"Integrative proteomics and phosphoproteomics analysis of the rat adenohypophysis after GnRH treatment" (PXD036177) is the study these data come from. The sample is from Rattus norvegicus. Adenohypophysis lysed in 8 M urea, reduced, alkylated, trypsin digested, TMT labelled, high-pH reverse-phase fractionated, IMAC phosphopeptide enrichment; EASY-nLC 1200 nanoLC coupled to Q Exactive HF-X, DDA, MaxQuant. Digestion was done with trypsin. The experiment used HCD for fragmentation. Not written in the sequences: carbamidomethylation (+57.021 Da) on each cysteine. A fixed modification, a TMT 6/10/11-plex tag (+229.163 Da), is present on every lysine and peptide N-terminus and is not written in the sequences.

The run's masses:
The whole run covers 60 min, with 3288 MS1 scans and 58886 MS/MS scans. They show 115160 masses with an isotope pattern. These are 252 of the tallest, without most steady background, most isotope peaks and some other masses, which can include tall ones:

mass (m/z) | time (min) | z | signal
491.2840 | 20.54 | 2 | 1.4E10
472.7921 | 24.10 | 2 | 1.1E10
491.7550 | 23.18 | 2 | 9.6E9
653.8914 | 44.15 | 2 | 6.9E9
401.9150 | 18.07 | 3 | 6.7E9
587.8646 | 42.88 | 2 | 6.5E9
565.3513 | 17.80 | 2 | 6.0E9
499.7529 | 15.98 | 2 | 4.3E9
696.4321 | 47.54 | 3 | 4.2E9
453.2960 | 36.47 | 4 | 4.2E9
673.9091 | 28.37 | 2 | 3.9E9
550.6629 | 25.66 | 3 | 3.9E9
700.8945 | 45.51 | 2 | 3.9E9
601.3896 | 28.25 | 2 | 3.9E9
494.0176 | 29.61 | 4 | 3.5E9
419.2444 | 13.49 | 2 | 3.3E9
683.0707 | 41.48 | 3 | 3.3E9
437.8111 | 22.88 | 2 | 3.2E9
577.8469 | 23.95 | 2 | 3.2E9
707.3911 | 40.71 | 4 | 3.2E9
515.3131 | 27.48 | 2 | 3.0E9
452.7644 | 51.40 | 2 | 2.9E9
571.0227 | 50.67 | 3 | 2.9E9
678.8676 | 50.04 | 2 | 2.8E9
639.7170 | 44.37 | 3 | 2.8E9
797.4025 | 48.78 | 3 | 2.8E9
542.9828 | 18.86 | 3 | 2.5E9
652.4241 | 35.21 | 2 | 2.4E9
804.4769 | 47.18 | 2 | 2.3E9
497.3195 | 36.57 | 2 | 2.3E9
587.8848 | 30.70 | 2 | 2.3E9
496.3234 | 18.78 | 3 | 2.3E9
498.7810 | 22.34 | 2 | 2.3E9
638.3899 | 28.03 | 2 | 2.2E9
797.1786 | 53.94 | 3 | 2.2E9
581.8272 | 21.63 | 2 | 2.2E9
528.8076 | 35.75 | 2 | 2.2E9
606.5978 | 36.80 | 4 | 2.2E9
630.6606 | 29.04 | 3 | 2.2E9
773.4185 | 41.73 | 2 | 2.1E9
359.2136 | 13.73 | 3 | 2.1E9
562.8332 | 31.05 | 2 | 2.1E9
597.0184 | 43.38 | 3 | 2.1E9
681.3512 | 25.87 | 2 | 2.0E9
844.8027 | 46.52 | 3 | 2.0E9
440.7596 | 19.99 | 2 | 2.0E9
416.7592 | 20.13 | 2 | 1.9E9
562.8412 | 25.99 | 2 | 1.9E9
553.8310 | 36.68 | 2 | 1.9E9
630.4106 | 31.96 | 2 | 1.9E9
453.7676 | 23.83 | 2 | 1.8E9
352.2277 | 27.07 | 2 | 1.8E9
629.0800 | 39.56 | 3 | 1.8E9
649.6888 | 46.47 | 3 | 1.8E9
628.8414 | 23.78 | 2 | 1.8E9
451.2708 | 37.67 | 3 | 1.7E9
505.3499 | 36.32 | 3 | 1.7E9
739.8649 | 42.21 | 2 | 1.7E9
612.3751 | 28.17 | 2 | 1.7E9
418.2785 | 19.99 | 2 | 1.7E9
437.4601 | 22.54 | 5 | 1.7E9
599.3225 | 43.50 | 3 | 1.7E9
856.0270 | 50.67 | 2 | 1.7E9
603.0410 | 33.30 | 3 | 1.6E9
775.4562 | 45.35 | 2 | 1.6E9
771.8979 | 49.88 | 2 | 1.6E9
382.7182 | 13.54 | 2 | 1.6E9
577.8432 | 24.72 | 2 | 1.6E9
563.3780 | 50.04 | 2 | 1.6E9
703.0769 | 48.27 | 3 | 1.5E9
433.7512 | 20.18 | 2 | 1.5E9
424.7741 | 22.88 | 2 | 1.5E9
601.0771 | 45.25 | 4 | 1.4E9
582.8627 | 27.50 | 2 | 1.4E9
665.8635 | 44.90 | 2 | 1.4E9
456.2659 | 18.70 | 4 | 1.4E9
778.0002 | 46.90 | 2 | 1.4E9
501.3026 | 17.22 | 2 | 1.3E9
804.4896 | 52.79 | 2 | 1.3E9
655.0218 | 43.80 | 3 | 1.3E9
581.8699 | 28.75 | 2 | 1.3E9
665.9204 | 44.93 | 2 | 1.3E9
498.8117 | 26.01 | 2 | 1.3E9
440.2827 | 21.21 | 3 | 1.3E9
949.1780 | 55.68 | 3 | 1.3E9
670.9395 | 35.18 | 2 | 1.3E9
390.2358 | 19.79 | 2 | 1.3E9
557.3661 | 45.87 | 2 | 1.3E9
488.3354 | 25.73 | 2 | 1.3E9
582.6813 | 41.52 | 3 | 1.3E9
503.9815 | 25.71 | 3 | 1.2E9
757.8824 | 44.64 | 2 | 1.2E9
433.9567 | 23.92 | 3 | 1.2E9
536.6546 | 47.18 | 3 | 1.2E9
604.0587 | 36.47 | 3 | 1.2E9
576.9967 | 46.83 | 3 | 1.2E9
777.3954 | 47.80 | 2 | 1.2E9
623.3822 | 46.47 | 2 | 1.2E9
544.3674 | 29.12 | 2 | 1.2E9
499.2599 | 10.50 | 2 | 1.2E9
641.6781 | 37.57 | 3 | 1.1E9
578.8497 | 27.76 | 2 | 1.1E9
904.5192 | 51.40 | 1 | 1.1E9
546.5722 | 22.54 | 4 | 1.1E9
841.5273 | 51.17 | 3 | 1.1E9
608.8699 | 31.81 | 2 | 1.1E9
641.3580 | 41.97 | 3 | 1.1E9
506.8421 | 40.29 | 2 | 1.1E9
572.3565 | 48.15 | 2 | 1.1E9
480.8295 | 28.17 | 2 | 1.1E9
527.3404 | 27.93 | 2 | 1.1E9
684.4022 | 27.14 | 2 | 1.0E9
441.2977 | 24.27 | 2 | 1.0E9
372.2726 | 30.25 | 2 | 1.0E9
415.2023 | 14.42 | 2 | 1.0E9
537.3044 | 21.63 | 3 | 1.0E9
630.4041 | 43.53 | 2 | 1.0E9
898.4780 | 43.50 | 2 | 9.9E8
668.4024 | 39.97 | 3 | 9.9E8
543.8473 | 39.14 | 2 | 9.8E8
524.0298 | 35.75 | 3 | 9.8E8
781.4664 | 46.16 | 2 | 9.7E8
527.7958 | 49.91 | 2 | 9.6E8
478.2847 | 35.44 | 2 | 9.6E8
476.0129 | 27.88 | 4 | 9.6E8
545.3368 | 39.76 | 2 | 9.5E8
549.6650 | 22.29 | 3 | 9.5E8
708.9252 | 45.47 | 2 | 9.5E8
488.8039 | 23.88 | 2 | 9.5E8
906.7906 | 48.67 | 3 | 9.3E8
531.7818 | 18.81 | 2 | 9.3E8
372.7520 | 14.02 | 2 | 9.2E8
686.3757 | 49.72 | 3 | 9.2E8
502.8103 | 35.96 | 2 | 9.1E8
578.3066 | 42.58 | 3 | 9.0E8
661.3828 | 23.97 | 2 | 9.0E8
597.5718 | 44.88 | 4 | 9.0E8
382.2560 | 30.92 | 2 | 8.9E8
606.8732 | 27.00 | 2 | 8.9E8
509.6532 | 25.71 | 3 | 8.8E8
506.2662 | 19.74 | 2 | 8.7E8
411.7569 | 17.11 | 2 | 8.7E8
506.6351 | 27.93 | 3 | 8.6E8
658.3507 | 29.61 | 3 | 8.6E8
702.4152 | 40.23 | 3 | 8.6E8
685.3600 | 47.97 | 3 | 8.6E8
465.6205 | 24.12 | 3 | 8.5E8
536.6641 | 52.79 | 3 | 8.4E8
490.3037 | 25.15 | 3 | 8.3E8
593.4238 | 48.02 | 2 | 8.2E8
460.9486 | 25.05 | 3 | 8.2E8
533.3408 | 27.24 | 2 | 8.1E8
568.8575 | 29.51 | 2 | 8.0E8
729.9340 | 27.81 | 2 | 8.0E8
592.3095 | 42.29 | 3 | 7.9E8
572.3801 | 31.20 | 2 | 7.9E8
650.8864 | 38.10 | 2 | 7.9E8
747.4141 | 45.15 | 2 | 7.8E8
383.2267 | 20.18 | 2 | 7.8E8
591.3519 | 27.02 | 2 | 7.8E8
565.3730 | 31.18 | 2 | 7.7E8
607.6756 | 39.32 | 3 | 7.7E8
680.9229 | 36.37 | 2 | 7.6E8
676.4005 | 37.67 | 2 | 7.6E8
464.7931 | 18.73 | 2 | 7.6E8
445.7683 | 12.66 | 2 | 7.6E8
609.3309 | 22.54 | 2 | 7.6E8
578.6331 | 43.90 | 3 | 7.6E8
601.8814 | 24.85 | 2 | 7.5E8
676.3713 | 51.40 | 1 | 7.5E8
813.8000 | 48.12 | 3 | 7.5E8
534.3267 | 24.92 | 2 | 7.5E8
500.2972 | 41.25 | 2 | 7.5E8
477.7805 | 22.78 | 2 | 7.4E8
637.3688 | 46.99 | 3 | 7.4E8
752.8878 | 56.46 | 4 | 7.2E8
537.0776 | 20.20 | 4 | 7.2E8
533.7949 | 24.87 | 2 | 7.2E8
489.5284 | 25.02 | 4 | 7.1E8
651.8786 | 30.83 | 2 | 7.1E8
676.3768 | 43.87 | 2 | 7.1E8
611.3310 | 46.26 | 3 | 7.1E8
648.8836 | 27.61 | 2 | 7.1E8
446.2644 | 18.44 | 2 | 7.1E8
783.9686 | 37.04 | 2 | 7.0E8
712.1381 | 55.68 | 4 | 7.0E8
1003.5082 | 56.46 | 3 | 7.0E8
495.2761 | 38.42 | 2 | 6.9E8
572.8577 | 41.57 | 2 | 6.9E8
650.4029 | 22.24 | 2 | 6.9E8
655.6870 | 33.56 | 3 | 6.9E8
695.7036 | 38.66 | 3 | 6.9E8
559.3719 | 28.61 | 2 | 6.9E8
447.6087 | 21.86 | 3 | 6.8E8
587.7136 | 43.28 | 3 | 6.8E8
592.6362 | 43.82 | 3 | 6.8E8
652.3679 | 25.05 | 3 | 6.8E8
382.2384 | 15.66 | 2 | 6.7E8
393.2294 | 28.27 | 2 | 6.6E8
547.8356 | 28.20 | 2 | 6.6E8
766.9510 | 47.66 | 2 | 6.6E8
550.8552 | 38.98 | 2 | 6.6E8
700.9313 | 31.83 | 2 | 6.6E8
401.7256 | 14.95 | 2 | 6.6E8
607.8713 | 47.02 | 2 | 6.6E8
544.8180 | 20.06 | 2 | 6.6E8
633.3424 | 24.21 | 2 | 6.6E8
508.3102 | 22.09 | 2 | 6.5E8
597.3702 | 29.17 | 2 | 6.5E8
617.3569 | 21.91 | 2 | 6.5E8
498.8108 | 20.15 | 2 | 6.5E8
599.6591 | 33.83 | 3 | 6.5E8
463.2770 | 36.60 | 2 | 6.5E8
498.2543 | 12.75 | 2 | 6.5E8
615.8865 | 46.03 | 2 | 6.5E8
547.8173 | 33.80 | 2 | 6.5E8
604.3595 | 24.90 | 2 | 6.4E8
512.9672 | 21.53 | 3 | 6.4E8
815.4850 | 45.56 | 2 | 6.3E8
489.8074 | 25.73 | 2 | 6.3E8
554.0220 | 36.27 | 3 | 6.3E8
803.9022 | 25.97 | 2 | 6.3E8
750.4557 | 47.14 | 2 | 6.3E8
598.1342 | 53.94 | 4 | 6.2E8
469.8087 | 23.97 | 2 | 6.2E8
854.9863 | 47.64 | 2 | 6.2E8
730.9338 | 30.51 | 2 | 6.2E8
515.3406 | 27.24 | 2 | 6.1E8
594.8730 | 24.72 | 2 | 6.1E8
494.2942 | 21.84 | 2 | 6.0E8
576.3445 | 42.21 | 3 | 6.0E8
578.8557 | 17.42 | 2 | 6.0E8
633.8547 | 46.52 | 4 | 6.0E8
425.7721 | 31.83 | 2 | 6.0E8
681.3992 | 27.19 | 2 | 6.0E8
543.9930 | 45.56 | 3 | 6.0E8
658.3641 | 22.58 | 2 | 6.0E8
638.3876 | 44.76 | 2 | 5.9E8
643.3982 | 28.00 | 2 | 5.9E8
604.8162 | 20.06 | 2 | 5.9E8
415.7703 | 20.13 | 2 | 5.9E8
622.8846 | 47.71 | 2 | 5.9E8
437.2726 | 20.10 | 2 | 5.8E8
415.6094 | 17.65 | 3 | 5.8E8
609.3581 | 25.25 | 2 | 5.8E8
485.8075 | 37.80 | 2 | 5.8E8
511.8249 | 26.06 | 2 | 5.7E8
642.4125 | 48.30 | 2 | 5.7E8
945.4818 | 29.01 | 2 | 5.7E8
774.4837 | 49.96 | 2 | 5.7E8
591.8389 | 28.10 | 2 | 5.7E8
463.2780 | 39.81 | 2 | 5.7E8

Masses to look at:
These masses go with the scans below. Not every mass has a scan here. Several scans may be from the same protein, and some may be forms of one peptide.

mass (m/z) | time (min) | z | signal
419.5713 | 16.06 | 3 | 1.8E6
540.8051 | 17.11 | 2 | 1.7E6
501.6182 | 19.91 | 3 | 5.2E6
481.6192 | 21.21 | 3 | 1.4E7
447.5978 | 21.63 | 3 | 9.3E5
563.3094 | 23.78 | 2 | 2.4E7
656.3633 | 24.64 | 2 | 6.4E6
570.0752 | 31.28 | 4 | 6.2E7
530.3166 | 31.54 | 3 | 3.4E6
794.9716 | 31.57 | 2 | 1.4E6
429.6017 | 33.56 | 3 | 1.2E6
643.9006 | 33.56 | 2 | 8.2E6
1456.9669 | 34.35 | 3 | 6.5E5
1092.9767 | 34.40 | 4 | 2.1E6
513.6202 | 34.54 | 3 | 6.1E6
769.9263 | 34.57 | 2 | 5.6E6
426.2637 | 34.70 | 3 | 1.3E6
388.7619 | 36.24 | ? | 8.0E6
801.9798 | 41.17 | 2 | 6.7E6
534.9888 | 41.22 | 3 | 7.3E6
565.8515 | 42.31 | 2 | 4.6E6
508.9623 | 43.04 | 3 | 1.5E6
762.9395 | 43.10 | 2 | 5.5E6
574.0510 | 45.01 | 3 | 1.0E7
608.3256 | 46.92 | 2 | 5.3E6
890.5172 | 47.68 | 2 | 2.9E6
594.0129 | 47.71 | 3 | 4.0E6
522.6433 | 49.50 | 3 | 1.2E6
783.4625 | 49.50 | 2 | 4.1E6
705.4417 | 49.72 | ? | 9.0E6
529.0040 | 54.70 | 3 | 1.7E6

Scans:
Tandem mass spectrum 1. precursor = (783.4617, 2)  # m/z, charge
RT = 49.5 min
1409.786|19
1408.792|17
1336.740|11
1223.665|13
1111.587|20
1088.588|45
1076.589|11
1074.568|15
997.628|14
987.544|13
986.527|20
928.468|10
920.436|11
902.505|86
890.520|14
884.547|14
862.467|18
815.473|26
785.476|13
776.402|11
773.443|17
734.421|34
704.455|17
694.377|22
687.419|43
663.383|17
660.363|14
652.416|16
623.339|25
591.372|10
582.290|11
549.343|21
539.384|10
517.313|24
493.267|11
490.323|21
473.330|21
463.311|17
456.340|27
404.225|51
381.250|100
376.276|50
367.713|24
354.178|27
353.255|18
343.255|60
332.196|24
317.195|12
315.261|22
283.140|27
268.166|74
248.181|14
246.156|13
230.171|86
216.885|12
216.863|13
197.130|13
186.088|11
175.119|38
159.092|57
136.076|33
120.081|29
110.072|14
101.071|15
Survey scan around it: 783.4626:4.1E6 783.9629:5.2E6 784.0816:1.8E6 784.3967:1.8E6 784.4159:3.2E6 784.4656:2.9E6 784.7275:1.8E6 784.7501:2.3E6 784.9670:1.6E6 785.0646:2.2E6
Potential peptides: {"LFWADLSQK": "firm, 99%"}
Source protein: Very low-density lipoprotein receptor (Vldlr, P98166)
What each peak is:
* 376.276 = y1
* 591.372 = y3
* 704.455 = y4
* 890.520 = y6
* 1076.589 = y7
* 1223.665 = y8
* 343.255 = b1
* 490.323 = b2
* 862.467 = b5
* 687.419 = y4-17
* 315.261 = a1
* 101.071 = imm Q
* 120.081 = imm F
* 159.092 = imm W
* 230.171 = tag ion

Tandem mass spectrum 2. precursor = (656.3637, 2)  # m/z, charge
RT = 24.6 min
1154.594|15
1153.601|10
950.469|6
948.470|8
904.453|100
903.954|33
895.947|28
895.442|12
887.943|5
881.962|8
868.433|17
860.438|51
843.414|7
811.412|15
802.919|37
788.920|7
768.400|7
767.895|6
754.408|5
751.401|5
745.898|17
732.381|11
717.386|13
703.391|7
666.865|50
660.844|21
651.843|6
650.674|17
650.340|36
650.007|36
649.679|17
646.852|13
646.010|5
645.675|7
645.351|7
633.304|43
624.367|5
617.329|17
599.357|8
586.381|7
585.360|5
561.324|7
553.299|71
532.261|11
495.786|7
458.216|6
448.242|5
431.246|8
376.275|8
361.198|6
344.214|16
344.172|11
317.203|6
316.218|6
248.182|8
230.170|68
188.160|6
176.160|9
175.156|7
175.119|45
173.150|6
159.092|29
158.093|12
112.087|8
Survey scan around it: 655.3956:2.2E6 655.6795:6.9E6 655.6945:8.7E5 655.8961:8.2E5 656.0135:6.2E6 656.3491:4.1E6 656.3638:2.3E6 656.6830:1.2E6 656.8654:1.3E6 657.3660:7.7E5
Potential peptides: {"SMLCSQK": "good, 90%"}
Source protein: DNA repair protein RAD50 (Rad50, Q9JIL8)
What each peak is:
* 376.275 = y1
* 751.401 = y4
* 317.203 = b1
* 448.242 = b2
* 561.324 = b3
* 230.170 = tag ion
Likely also present: NSSDKDQSLGNWR [z=3] - y1 175.119, y2 361.198, b2 431.246, y4 532.261, b4 633.304, y6 732.381, y7 860.438

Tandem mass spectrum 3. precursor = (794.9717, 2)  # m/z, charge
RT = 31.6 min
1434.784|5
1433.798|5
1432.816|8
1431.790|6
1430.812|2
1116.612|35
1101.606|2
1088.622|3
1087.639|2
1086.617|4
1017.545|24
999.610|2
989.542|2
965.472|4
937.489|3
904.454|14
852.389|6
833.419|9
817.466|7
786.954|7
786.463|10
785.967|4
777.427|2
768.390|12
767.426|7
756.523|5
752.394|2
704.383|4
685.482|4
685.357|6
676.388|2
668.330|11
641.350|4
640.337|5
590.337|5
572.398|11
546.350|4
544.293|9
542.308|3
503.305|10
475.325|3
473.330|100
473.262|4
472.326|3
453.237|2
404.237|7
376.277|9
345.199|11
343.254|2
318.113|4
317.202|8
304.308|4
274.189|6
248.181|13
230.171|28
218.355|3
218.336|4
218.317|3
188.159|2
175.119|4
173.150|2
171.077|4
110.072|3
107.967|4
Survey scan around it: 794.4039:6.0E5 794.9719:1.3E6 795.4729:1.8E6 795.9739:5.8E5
Potential peptides: {"SSVSNEALVPK": "firm, 99%"}
Source protein: Required for meiotic nuclear division 1 homolog (Rmnd1, E9PU34)
What each peak is:
* 376.277 = y1
* 473.330 = y2
* 572.398 = y3
* 685.482 = y4
* 756.523 = y5
* 999.610 = y7
* 317.202 = b1
* 404.237 = b2
* 503.305 = b3
* 590.337 = b4
* 704.383 = b5
* 833.419 = b6
* 904.454 = b7
* 1017.545 = b8
* 1116.612 = b9
* 676.388 = a5
* 1088.622 = a9
* 785.967 = precursor-18^2
* 786.463 = precursor-17^2
* 230.171 = tag ion

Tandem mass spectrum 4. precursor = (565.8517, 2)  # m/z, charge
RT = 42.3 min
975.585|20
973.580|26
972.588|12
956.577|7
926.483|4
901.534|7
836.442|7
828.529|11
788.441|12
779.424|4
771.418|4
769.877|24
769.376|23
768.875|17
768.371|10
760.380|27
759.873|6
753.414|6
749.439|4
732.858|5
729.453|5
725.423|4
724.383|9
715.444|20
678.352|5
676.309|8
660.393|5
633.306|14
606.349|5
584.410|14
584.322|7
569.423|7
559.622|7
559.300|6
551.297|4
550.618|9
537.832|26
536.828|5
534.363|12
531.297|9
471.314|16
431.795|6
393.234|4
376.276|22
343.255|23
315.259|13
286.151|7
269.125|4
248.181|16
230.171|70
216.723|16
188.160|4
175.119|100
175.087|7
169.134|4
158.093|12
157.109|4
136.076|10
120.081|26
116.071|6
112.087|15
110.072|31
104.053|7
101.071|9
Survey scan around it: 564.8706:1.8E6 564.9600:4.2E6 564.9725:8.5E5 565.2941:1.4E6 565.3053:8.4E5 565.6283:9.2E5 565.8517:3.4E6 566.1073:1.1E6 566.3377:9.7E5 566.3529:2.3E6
Potential peptides: {"LQIMLQR": "tentative, 55%", "LQPFLQR": "speculative, 5%"}
Another sequence also explains some of the peaks.
Source protein: Phosphofurin acidic cluster sorting protein 1 (Pacs1, O88588), if the peptide is right
What each peak is (best match):
* 175.119 = y1
* 660.393 = y5
* 788.441 = y6
* 343.255 = b1
* 471.314 = b2
* 715.444 = b4
* 828.529 = b5
* 956.577 = b6
* 157.109 = y1-18
* 158.093 = y1-17
* 286.151 = y2-17
* 771.418 = y6-17
* 315.259 = a1
* 101.071 = imm Q
* 104.053 = imm M
* 112.087 = imm R-17
* 230.171 = tag ion

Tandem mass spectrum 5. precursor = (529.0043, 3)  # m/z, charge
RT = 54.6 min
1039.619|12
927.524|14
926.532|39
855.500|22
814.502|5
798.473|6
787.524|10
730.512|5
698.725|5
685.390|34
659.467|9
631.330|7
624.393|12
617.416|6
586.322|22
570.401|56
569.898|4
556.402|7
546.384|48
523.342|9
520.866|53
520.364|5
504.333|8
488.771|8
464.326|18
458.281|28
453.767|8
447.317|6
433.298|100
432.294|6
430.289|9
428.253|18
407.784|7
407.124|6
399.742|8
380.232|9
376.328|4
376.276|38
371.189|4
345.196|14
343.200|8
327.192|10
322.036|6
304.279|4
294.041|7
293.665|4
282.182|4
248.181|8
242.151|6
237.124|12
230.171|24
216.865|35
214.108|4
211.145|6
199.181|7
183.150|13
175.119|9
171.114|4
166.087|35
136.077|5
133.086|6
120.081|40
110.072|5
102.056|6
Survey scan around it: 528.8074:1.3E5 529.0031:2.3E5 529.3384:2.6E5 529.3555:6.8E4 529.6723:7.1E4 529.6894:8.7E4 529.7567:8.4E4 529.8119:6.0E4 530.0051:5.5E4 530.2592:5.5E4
Potential peptides: {"PMQVIGALIGK": "firm, 99%"}
Source protein: COP9 signalosome complex subunit 6 (Cops6, A0ABK0LM17)
What each peak is:
* 376.276 = y1
* 433.298 = y2
* 546.384 = y3
* 659.467 = y4
* 787.524 = y6
* 586.322 = b3
* 685.390 = b4
* 798.473 = b5
* 855.500 = b6
* 926.532 = b7
* 1039.619 = b8
* 242.151 = internal IGA
* 230.171 = tag ion

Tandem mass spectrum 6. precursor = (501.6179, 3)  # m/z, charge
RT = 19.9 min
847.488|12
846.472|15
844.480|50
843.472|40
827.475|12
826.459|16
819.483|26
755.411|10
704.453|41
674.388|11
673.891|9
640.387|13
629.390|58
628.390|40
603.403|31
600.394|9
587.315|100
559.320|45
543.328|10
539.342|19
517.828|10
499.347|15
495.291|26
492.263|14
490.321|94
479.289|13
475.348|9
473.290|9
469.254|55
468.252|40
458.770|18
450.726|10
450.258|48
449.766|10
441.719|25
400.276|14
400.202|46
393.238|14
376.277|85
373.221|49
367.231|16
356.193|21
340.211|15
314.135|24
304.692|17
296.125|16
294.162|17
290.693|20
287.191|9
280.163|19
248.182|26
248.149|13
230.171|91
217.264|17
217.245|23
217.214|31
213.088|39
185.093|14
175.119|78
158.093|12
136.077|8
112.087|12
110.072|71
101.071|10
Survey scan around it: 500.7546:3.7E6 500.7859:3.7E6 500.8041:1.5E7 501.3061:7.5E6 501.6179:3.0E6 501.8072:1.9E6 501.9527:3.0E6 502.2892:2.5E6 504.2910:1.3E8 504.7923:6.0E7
Potential peptides: {"YGHPDTLNK": "firm, 99%"}
Source protein: Protein S100-A9 (S100a9, P50116)
What each peak is:
* 376.277 = y1
* 490.321 = y2
* 603.403 = y3
* 704.453 = y4
* 819.483 = y5
* 458.770 = y6^2
* 393.238 = b1
* 450.258 = b2
* 587.315 = b3
* 294.162 = b3^2
* 400.202 = b5^2
* 450.726 = b6^2
* 473.290 = y2-17
* 449.766 = y6-18^2
* 441.719 = b6-18^2
* 559.320 = a3
* 296.125 = internal PDT-18
* 314.135 = internal PDT
* 110.072 = imm H
* 136.077 = imm Y
* 230.171 = tag ion

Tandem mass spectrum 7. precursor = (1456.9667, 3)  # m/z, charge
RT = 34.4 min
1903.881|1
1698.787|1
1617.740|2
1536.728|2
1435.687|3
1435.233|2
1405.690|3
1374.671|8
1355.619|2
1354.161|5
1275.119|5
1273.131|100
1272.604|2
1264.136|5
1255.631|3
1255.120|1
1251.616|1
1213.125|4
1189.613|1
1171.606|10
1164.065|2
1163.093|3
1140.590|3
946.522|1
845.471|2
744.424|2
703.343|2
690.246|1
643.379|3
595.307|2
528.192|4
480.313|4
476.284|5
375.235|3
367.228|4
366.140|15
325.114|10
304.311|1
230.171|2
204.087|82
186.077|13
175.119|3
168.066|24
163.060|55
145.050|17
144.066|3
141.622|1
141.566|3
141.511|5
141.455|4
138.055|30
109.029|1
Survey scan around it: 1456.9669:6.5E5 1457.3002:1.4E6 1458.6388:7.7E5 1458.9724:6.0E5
Potential peptides: {"HLYTTTGGETDFTN[Glycan:HexNAc2Hex10]VTSLR": "good, 90%"}
Source protein: Sortilin (Sort1, O54861)
What each peak is:
* 175.119 = y1
* 375.235 = y3
* 476.284 = y4
* 367.228 = b1
* 480.313 = b2
* 643.379 = b3
* 744.424 = b4
* 845.471 = b5
* 946.522 = b6
* 1189.613 = b9
* 595.307 = b9^2
* 1405.690 = b11
* 703.343 = b11^2
* 1171.606 = b9-18
* 138.055 = HexNAc fragment oxonium
* 144.066 = HexNAc fragment oxonium
* 168.066 = HexNAc-2H2O oxonium
* 186.077 = HexNAc-H2O oxonium
* 204.087 = HexNAc oxonium
* 366.140 = HexHexNAc oxonium
* 528.192 = Hex2HexNAc oxonium
* 1273.131 = Y1^2
* 1374.671 = Y2^2
* 1536.728 = Y4^2
* 1617.740 = Y5^2
* 230.171 = tag ion

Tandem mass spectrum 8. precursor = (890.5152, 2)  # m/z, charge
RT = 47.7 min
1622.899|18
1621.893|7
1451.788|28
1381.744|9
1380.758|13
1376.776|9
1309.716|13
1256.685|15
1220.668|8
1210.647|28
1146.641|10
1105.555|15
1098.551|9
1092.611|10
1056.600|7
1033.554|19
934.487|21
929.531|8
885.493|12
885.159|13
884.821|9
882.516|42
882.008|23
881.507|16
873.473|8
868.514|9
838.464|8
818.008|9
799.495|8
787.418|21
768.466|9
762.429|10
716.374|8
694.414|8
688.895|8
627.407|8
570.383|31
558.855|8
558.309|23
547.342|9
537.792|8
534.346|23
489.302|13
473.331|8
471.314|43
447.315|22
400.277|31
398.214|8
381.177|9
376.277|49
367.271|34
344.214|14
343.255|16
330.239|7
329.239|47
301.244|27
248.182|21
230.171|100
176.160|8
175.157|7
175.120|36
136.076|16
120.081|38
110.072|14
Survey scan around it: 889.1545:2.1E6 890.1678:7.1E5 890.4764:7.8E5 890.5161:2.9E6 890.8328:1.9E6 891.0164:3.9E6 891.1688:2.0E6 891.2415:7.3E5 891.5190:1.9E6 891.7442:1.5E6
Potential peptides: {"VAAVGSQSYLSSILR": "firm, 99%"}
Source protein: Phosphofurin acidic cluster sorting protein 1 (Pacs1, O88588)
What each peak is:
* 175.120 = y1
* 1210.647 = y11
* 1309.716 = y12
* 1380.758 = y13
* 1451.788 = y14
* 329.239 = b1
* 400.277 = b2
* 471.314 = b3
* 570.383 = b4
* 627.407 = b5
* 929.531 = b8
* 301.244 = a1
* 881.507 = precursor-18^2
* 882.008 = precursor-17^2
* 136.076 = imm Y
* 230.171 = tag ion
* 882.516 = precursor-17^2 isotope
Likely also present: NVDGTAFVIFGVQDEDKK [z=3] - y1 376.277, b3 558.309, b6 787.418, b7 934.487, b8 1033.554, b9 1146.641, y8 1376.776

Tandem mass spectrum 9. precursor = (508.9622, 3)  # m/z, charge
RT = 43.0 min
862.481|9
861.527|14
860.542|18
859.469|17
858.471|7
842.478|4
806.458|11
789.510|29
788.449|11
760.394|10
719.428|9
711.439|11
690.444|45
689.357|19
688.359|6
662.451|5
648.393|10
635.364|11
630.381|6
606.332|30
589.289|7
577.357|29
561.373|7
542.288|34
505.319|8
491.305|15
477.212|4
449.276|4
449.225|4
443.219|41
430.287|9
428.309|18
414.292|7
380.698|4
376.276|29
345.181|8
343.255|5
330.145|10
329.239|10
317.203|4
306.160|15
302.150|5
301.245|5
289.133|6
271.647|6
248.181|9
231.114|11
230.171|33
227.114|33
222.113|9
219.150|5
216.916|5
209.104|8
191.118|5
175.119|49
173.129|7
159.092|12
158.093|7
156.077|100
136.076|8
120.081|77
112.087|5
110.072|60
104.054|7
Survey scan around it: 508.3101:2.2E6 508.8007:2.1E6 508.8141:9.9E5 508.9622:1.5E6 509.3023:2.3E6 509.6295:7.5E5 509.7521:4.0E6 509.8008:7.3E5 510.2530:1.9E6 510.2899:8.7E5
Potential peptides: {"AIFSASIDDK": "firm, 98%"}
Source protein: Very low-density lipoprotein receptor (Vldlr, P98166)
What each peak is:
* 376.276 = y1
* 491.305 = y2
* 606.332 = y3
* 414.292 = b2
* 648.393 = b4
* 719.428 = b5
* 806.458 = b6
* 859.469 = y6-18
* 630.381 = b4-18
* 788.449 = b6-18
* 120.081 = imm F
* 230.171 = tag ion

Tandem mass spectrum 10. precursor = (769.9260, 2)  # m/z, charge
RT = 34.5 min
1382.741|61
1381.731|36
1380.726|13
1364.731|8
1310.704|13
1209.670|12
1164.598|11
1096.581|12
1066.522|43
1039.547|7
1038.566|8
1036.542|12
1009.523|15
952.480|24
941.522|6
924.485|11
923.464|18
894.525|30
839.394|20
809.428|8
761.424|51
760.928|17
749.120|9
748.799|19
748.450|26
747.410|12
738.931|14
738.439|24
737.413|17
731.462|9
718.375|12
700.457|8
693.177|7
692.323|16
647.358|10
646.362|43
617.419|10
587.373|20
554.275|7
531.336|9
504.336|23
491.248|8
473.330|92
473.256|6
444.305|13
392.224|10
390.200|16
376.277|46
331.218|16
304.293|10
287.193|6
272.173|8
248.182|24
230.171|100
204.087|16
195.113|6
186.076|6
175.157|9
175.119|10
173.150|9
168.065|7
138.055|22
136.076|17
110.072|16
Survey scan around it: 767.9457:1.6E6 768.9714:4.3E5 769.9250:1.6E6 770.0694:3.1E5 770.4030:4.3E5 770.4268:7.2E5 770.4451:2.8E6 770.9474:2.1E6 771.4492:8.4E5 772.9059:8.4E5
Potential peptides: {"CTSNFLNPK": "firm, 99%"}
Source protein: Sortilin (Sort1, O54861)
What each peak is:
* 376.277 = y1
* 473.330 = y2
* 587.373 = y3
* 700.457 = y4
* 390.200 = b1
* 491.248 = b2
* 692.323 = b4
* 839.394 = b5
* 952.480 = b6
* 1066.522 = b7
* 924.485 = a6
* 230.171 = tag ion

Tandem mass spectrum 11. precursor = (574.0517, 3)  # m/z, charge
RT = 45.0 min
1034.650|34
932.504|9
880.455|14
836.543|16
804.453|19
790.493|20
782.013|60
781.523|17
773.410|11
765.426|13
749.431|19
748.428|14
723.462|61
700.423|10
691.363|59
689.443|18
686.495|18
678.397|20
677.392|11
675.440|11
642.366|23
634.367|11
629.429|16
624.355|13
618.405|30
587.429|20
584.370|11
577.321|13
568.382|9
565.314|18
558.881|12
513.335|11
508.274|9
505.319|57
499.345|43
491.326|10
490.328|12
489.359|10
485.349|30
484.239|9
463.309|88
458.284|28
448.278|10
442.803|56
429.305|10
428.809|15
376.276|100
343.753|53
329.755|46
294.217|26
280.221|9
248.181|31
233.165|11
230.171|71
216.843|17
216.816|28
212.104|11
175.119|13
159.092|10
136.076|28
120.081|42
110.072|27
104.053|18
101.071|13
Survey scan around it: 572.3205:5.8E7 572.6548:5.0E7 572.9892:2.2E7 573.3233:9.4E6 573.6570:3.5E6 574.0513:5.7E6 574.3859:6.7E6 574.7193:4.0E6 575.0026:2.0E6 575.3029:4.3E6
Potential peptides: {"KVPTIFLSK": "firm, 99%"}
Source protein: Phosphofurin acidic cluster sorting protein 1 (Pacs1, O88588)
What each peak is:
* 376.276 = y1
* 463.309 = y2
* 723.462 = y4
* 836.543 = y5
* 1034.650 = y7
* 587.429 = b1
* 294.217 = b1^2
* 686.495 = b2
* 343.753 = b2^2
* 442.803 = b4^2
* 499.345 = b5^2
* 120.081 = imm F
* 230.171 = tag ion

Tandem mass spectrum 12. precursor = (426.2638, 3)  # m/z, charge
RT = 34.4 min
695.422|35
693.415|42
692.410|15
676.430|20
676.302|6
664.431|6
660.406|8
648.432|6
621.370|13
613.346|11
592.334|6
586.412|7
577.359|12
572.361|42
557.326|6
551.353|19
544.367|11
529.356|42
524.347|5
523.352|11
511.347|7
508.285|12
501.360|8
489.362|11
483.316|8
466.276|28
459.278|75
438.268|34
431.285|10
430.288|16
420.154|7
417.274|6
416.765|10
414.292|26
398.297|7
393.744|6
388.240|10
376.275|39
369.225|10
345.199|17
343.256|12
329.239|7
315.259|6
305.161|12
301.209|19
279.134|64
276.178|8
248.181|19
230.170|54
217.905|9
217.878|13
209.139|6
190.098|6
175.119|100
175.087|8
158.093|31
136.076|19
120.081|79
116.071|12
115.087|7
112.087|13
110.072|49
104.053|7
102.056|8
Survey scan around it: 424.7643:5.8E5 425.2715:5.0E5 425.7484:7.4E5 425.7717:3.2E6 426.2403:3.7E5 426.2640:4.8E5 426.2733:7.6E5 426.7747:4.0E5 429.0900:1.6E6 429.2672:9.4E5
Potential peptides: {"AHLLFPPPR": "firm, 99%"}
Source protein: Family with sequence similarity 83, member H (Fam83h, A0A0G2K8J4)
What each peak is:
* 175.119 = y1
* 369.225 = y3
* 466.276 = y4
* 613.346 = y5
* 301.209 = b1
* 438.268 = b2
* 551.353 = b3
* 276.178 = b3^2
* 664.431 = b4
* 158.093 = y1-17
* 523.352 = a3
* 110.072 = imm H
* 112.087 = imm R-17
* 120.081 = imm F
* 230.170 = tag ion

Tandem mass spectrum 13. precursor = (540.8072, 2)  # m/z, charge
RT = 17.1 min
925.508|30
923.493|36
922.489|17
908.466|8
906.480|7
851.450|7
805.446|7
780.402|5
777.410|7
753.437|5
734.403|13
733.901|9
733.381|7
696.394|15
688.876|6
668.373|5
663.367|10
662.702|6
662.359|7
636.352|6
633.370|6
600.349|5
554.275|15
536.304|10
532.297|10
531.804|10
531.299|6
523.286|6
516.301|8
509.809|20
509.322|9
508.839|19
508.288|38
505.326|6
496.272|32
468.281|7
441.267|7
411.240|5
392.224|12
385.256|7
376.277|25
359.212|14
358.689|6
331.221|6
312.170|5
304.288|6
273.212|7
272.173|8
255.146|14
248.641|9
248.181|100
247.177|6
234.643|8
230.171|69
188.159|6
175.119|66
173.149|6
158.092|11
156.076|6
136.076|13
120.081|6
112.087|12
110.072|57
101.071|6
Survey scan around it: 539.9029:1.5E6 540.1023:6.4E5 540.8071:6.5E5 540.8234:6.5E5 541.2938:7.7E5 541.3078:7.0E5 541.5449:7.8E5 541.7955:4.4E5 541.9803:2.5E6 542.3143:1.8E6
Potential peptides: {"ASQFAATR": "fair, 80%"}
Source protein: Zinc finger protein 318 (Zfp318, F1M0H0), if the peptide is right
What each peak is:
* 175.119 = y1
* 780.402 = y7
* 516.301 = b3
* 663.367 = b4
* 734.403 = b5
* 805.446 = b6
* 906.480 = b7
* 158.092 = y1-17
* 273.212 = a1
* 531.804 = precursor-18^2
* 532.297 = precursor-17^2
* 101.071 = imm Q
* 112.087 = imm R-17
* 120.081 = imm F
* 230.171 = tag ion

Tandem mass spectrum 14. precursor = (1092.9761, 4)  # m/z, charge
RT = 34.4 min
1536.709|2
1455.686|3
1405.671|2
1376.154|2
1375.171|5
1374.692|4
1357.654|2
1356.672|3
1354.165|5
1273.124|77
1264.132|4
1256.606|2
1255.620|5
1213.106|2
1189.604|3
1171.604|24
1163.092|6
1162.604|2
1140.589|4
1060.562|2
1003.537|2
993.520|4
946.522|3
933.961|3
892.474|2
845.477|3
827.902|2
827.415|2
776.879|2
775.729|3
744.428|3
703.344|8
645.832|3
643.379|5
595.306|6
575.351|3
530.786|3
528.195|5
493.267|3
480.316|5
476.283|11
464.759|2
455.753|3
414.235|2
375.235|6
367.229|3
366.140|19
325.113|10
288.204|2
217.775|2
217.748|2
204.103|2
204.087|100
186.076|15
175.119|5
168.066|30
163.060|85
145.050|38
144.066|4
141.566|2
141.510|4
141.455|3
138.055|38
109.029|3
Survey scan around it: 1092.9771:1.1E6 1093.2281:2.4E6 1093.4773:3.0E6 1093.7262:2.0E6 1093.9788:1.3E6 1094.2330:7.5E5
Potential peptides: {"HLYTTTGGETDFTN[Glycan:HexNAc2Hex10]VTSLR": "good, 90%"}
Source protein: Sortilin (Sort1, O54861)
What each peak is:
* 175.119 = y1
* 288.204 = y2
* 375.235 = y3
* 476.283 = y4
* 575.351 = y5
* 367.229 = b1
* 480.316 = b2
* 643.379 = b3
* 744.428 = b4
* 845.477 = b5
* 946.522 = b6
* 1003.537 = b7
* 1060.562 = b8
* 530.786 = b8^2
* 1189.604 = b9
* 595.306 = b9^2
* 645.832 = b10^2
* 1405.671 = b11
* 703.344 = b11^2
* 776.879 = b12^2
* 827.415 = b13^2
* 933.961 = b15^2
* 414.235 = b5-18^2
* 464.759 = b6-18^2
* 493.267 = b7-18^2
* 1171.604 = b9-18
* 138.055 = HexNAc fragment oxonium
* 144.066 = HexNAc fragment oxonium
* 168.066 = HexNAc-2H2O oxonium
* 186.076 = HexNAc-H2O oxonium
* 204.087 = HexNAc oxonium
* 366.140 = HexHexNAc oxonium
* 528.195 = Hex2HexNAc oxonium
* 1273.124 = Y1^2
* 1374.692 = Y2^2
* 1455.686 = Y3^2
* 1536.709 = Y4^2

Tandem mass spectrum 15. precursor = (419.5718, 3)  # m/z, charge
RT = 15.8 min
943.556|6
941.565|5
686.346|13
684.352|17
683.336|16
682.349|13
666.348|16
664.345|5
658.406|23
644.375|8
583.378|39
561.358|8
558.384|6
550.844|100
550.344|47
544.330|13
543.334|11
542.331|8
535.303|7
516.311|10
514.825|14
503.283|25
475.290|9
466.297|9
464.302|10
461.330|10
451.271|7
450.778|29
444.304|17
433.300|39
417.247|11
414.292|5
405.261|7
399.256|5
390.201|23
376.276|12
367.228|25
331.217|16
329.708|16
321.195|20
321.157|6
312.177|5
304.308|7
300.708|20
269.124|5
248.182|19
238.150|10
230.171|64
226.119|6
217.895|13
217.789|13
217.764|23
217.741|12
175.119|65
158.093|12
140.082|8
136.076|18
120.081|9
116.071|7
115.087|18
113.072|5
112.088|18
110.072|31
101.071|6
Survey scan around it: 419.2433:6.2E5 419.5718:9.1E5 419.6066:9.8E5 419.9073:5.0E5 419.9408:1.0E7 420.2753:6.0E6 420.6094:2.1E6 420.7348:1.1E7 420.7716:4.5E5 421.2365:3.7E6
Potential peptides: {"HVM[Oxidation]QVLER": "firm, 99%"}
Source protein: Required for meiotic nuclear division 1 homolog (Rmnd1, E9PU34)
What each peak is:
* 175.119 = y1
* 417.247 = y3
* 516.311 = y4
* 644.375 = y5
* 367.228 = b1
* 466.297 = b2
* 158.093 = y1-17
* 101.071 = imm Q
* 110.072 = imm H
* 112.088 = imm R-17
* 230.171 = tag ion

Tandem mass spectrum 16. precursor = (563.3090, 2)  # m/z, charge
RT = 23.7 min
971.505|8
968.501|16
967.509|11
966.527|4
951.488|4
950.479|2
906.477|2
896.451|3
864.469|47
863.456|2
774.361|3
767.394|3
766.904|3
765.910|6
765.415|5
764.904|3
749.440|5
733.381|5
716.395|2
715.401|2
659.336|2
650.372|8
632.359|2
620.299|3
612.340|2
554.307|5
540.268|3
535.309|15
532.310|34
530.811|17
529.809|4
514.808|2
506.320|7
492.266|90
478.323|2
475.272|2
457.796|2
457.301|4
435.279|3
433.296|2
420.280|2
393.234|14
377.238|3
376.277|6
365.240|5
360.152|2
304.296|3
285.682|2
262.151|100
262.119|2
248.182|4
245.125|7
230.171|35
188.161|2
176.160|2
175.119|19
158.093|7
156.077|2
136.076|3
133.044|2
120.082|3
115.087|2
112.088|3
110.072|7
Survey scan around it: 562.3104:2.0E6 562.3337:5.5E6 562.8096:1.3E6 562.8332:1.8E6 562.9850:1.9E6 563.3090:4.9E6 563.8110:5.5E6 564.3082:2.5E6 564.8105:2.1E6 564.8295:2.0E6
Potential peptides: {"YLGSVDSR": "firm, 99%"}
Source protein: Phosphofurin acidic cluster sorting protein 1 (Pacs1, O88588)
What each peak is:
* 175.119 = y1
* 262.151 = y2
* 620.299 = y6
* 733.381 = y7
* 393.234 = b1
* 506.320 = b2
* 650.372 = b4
* 749.440 = b5
* 864.469 = b6
* 158.093 = y1-17
* 245.125 = y2-17
* 360.152 = y3-17
* 632.359 = b4-18
* 365.240 = a1
* 478.323 = a2
* 554.307 = precursor-18^2
* 112.088 = imm R-17
* 136.076 = imm Y
* 230.171 = tag ion

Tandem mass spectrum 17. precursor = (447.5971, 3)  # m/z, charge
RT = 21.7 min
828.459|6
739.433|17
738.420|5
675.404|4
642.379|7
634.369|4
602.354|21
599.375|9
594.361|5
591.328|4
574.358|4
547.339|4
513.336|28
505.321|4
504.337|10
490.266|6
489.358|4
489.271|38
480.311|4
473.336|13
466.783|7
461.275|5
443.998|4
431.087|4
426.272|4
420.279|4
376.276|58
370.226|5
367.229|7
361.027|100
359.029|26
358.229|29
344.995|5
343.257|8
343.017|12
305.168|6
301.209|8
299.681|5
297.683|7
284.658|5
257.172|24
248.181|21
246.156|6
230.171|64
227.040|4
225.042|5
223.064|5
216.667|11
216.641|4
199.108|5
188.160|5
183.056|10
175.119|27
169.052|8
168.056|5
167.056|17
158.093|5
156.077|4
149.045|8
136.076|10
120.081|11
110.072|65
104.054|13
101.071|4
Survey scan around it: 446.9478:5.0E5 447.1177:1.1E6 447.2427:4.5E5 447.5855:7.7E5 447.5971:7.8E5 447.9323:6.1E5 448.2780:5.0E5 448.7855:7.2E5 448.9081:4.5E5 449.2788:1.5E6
Potential peptides: {"QMIPEHK": "firm, 99%"}
Source protein: XIAP associated factor 1 (Xaf1, A0ABK0M5E1)
What each peak is:
* 376.276 = y1
* 513.336 = y2
* 257.172 = y2^2
* 642.379 = y3
* 739.433 = y4
* 358.229 = b1
* 489.271 = b2
* 602.354 = b3
* 461.275 = a2
* 574.358 = a3
* 101.071 = imm Q
* 104.054 = imm M
* 110.072 = imm H
* 230.171 = tag ion

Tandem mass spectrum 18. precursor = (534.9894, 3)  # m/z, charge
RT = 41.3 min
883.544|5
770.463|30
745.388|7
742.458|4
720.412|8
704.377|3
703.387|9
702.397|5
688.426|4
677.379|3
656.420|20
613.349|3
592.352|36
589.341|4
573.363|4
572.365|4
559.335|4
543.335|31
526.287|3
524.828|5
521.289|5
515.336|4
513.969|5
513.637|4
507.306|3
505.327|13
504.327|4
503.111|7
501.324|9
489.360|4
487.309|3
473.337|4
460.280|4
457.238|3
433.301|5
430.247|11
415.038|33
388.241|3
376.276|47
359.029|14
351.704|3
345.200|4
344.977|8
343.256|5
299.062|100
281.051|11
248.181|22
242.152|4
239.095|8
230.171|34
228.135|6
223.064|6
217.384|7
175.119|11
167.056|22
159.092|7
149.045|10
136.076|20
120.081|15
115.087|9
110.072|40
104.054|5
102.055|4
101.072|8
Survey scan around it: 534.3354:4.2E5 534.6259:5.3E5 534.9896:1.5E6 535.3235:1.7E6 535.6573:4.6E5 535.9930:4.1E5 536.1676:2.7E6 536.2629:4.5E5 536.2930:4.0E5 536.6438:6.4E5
Potential peptides: {"AEILNLQSEK": "firm, 99%"}
Source protein: DNA repair protein RAD50 (Rad50, Q9JIL8)
What each peak is:
* 376.276 = y1
* 592.352 = y3
* 720.412 = y4
* 430.247 = b2
* 543.335 = b3
* 656.420 = b4
* 770.463 = b5
* 883.544 = b6
* 487.309 = y2-18
* 702.397 = y4-18
* 703.387 = y4-17
* 351.704 = y4-18^2
* 515.336 = a3
* 101.072 = imm Q
* 102.055 = imm E
* 230.171 = tag ion

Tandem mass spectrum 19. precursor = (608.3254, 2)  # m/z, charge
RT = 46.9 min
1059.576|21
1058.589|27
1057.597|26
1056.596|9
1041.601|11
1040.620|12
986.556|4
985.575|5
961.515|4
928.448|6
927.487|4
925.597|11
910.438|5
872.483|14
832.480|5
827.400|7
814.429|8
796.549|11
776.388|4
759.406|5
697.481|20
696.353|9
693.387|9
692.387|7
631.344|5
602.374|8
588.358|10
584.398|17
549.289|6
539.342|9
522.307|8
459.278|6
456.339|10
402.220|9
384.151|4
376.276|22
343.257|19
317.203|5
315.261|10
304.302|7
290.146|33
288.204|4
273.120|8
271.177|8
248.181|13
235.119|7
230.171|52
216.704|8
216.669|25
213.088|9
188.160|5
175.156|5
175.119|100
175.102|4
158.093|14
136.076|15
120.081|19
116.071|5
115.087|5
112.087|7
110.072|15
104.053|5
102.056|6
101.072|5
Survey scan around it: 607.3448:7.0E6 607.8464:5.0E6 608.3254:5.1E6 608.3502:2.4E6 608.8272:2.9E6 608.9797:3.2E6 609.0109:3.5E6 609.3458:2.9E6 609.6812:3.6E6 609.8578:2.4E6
Potential peptides: {"GDFFMTLR": "firm, 99%"}
Source protein: Vacuolar protein sorting-associated protein 16 homolog (Vps16, A6HQ90)
What each peak is:
* 175.119 = y1
* 288.204 = y2
* 814.429 = y6
* 402.220 = b2
* 549.289 = b3
* 696.353 = b4
* 827.400 = b5
* 928.448 = b6
* 158.093 = y1-17
* 271.177 = y2-17
* 910.438 = b6-18
* 104.053 = imm M
* 112.087 = imm R-17
* 120.081 = imm F
* 230.171 = tag ion
Likely also present: LLQLVEDR [z=2] - y2 290.146, b2 456.339, b3 584.398, y5 631.344, b4 697.481, y6 759.406, b5 796.549, y7 872.483, b6 925.597, b7 1040.620

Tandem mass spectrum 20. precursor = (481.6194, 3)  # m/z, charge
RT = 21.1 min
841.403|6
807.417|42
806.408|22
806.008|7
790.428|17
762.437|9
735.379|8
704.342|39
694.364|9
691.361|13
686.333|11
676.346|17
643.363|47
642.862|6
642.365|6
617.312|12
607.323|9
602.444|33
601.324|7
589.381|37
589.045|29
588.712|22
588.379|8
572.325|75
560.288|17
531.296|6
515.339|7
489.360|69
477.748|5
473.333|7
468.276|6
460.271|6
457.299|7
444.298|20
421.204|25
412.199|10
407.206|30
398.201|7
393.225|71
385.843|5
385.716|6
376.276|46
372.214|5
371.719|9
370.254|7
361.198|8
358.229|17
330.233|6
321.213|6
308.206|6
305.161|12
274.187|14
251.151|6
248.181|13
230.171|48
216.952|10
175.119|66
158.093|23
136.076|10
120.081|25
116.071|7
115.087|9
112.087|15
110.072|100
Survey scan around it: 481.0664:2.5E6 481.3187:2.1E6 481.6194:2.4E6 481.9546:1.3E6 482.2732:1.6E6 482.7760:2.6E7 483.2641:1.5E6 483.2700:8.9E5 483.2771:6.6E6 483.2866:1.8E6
Potential peptides: {"SQDGSHLLK": "firm, 98%"}
Source protein: Branched-chain alpha-ketoacid dehydrogenase kinase (Bckdk, Q00972)
What each peak is:
* 376.276 = y1
* 489.360 = y2
* 602.444 = y3
* 370.254 = y4^2
* 560.288 = b3
* 617.312 = b4
* 704.342 = b5
* 841.403 = b6
* 421.204 = b6^2
* 477.748 = b7^2
* 686.333 = b5-18
* 412.199 = b6-18^2
* 676.346 = a5
* 110.072 = imm H
* 230.171 = tag ion

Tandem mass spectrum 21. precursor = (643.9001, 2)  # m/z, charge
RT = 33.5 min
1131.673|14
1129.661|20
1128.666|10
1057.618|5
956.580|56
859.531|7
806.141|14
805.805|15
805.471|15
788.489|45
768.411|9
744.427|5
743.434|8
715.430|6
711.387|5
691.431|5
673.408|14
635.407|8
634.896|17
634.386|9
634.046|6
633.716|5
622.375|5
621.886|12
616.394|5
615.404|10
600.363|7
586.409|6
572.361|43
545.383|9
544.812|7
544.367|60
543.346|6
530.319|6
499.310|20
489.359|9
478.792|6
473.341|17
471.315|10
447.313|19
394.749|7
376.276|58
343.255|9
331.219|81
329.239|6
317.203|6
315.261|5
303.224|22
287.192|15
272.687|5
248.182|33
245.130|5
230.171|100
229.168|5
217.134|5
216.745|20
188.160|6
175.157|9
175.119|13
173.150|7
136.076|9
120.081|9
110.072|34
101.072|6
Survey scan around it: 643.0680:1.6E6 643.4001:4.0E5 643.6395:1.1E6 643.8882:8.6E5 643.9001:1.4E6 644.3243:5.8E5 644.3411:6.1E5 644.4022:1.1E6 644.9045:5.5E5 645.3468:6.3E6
Potential peptides: {"TPAPFPAK": "firm, 99%"}
Source protein: Family with sequence similarity 83, member H (Fam83h, A0A0G2K8J4)
What each peak is:
* 376.276 = y1
* 447.313 = y2
* 544.367 = y3
* 691.431 = y4
* 788.489 = y5
* 394.749 = y5^2
* 859.531 = y6
* 956.580 = y7
* 478.792 = y7^2
* 331.219 = b1
* 499.310 = b3
* 743.434 = b5
* 303.224 = a1
* 471.315 = a3
* 634.896 = precursor-18^2
* 217.134 = internal PF-28
* 245.130 = internal PF
* 120.081 = imm F
* 230.171 = tag ion

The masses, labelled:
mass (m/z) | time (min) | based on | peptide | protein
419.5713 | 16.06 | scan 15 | HVM[Oxidation]QVLER | Rmnd1
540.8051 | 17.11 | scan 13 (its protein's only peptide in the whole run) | ASQFAATR (uncertain) | Zfp318, if the peptide is right (rests on one peptide)
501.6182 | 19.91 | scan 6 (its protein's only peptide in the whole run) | YGHPDTLNK | S100a9 (rests on one peptide)
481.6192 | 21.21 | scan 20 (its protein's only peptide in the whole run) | SQDGSHLLK | Bckdk (rests on one peptide)
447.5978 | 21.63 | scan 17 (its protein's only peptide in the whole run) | QMIPEHK | Xaf1 (rests on one peptide)
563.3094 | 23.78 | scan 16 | YLGSVDSR | Pacs1
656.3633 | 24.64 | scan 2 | SMLCSQK | Rad50
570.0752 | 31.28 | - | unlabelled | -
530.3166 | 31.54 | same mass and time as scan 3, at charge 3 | SSVSNEALVPK | Rmnd1
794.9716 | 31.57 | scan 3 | SSVSNEALVPK | Rmnd1
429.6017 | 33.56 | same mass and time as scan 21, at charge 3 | TPAPFPAK | Fam83h
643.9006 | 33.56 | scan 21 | TPAPFPAK | Fam83h
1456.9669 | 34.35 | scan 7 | HLYTTTGGETDFTN[Glycan:HexNAc2Hex10]VTSLR | Sort1
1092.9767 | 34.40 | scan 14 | HLYTTTGGETDFTN[Glycan:HexNAc2Hex10]VTSLR | Sort1
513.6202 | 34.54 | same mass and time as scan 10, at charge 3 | CTSNFLNPK | Sort1
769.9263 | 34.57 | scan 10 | CTSNFLNPK | Sort1
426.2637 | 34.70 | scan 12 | AHLLFPPPR | Fam83h
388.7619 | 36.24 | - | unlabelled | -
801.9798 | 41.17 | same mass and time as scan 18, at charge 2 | AEILNLQSEK | Rad50
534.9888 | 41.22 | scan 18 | AEILNLQSEK | Rad50
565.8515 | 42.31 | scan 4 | LQIMLQR (uncertain) | Pacs1, if the peptide is right
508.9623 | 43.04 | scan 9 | AIFSASIDDK | Vldlr
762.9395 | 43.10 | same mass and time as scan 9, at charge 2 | AIFSASIDDK | Vldlr
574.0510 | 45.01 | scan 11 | KVPTIFLSK | Pacs1
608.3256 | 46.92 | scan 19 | GDFFMTLR | Vps16
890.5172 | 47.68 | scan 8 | VAAVGSQSYLSSILR | Pacs1
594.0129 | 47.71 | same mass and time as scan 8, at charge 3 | VAAVGSQSYLSSILR | Pacs1
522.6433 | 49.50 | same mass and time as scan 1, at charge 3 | LFWADLSQK | Vldlr
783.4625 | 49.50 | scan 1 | LFWADLSQK | Vldlr
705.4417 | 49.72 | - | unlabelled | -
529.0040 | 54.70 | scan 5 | PMQVIGALIGK | Cops6

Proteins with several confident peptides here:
- Scans 1 and 9: 2 peptides of Very low-density lipoprotein receptor (Vldlr, P98166). These scans cover residues 483-501 of its 873 residues.
- Scans 2 and 18: 2 peptides of DNA repair protein RAD50 (Rad50, Q9JIL8). These scans cover residues 99-105 and 502-511 of its 1312 residues.
- Scans 3 and 15: 2 peptides of Required for meiotic nuclear division 1 homolog (Rmnd1, E9PU34). These scans cover residues 129-139 and 247-254 of its 450 residues.
- Scans 7, 10 and 14: 2 peptides of Sortilin (Sort1, O54861). These scans cover residues 391-409 and 738-746 of its 825 residues.
- Scans 8, 11 and 16: 3 peptides of Phosphofurin acidic cluster sorting protein 1 (Pacs1, O88588). These scans cover residues 624-638, 670-677 and 883-891 of its 961 residues. Scan 4 may belong here too.
- Scans 12 and 21: 2 peptides of Family with sequence similarity 83, member H (Fam83h, A0A0G2K8J4). These scans cover residues 545-553 and 843-850 of its 1428 residues.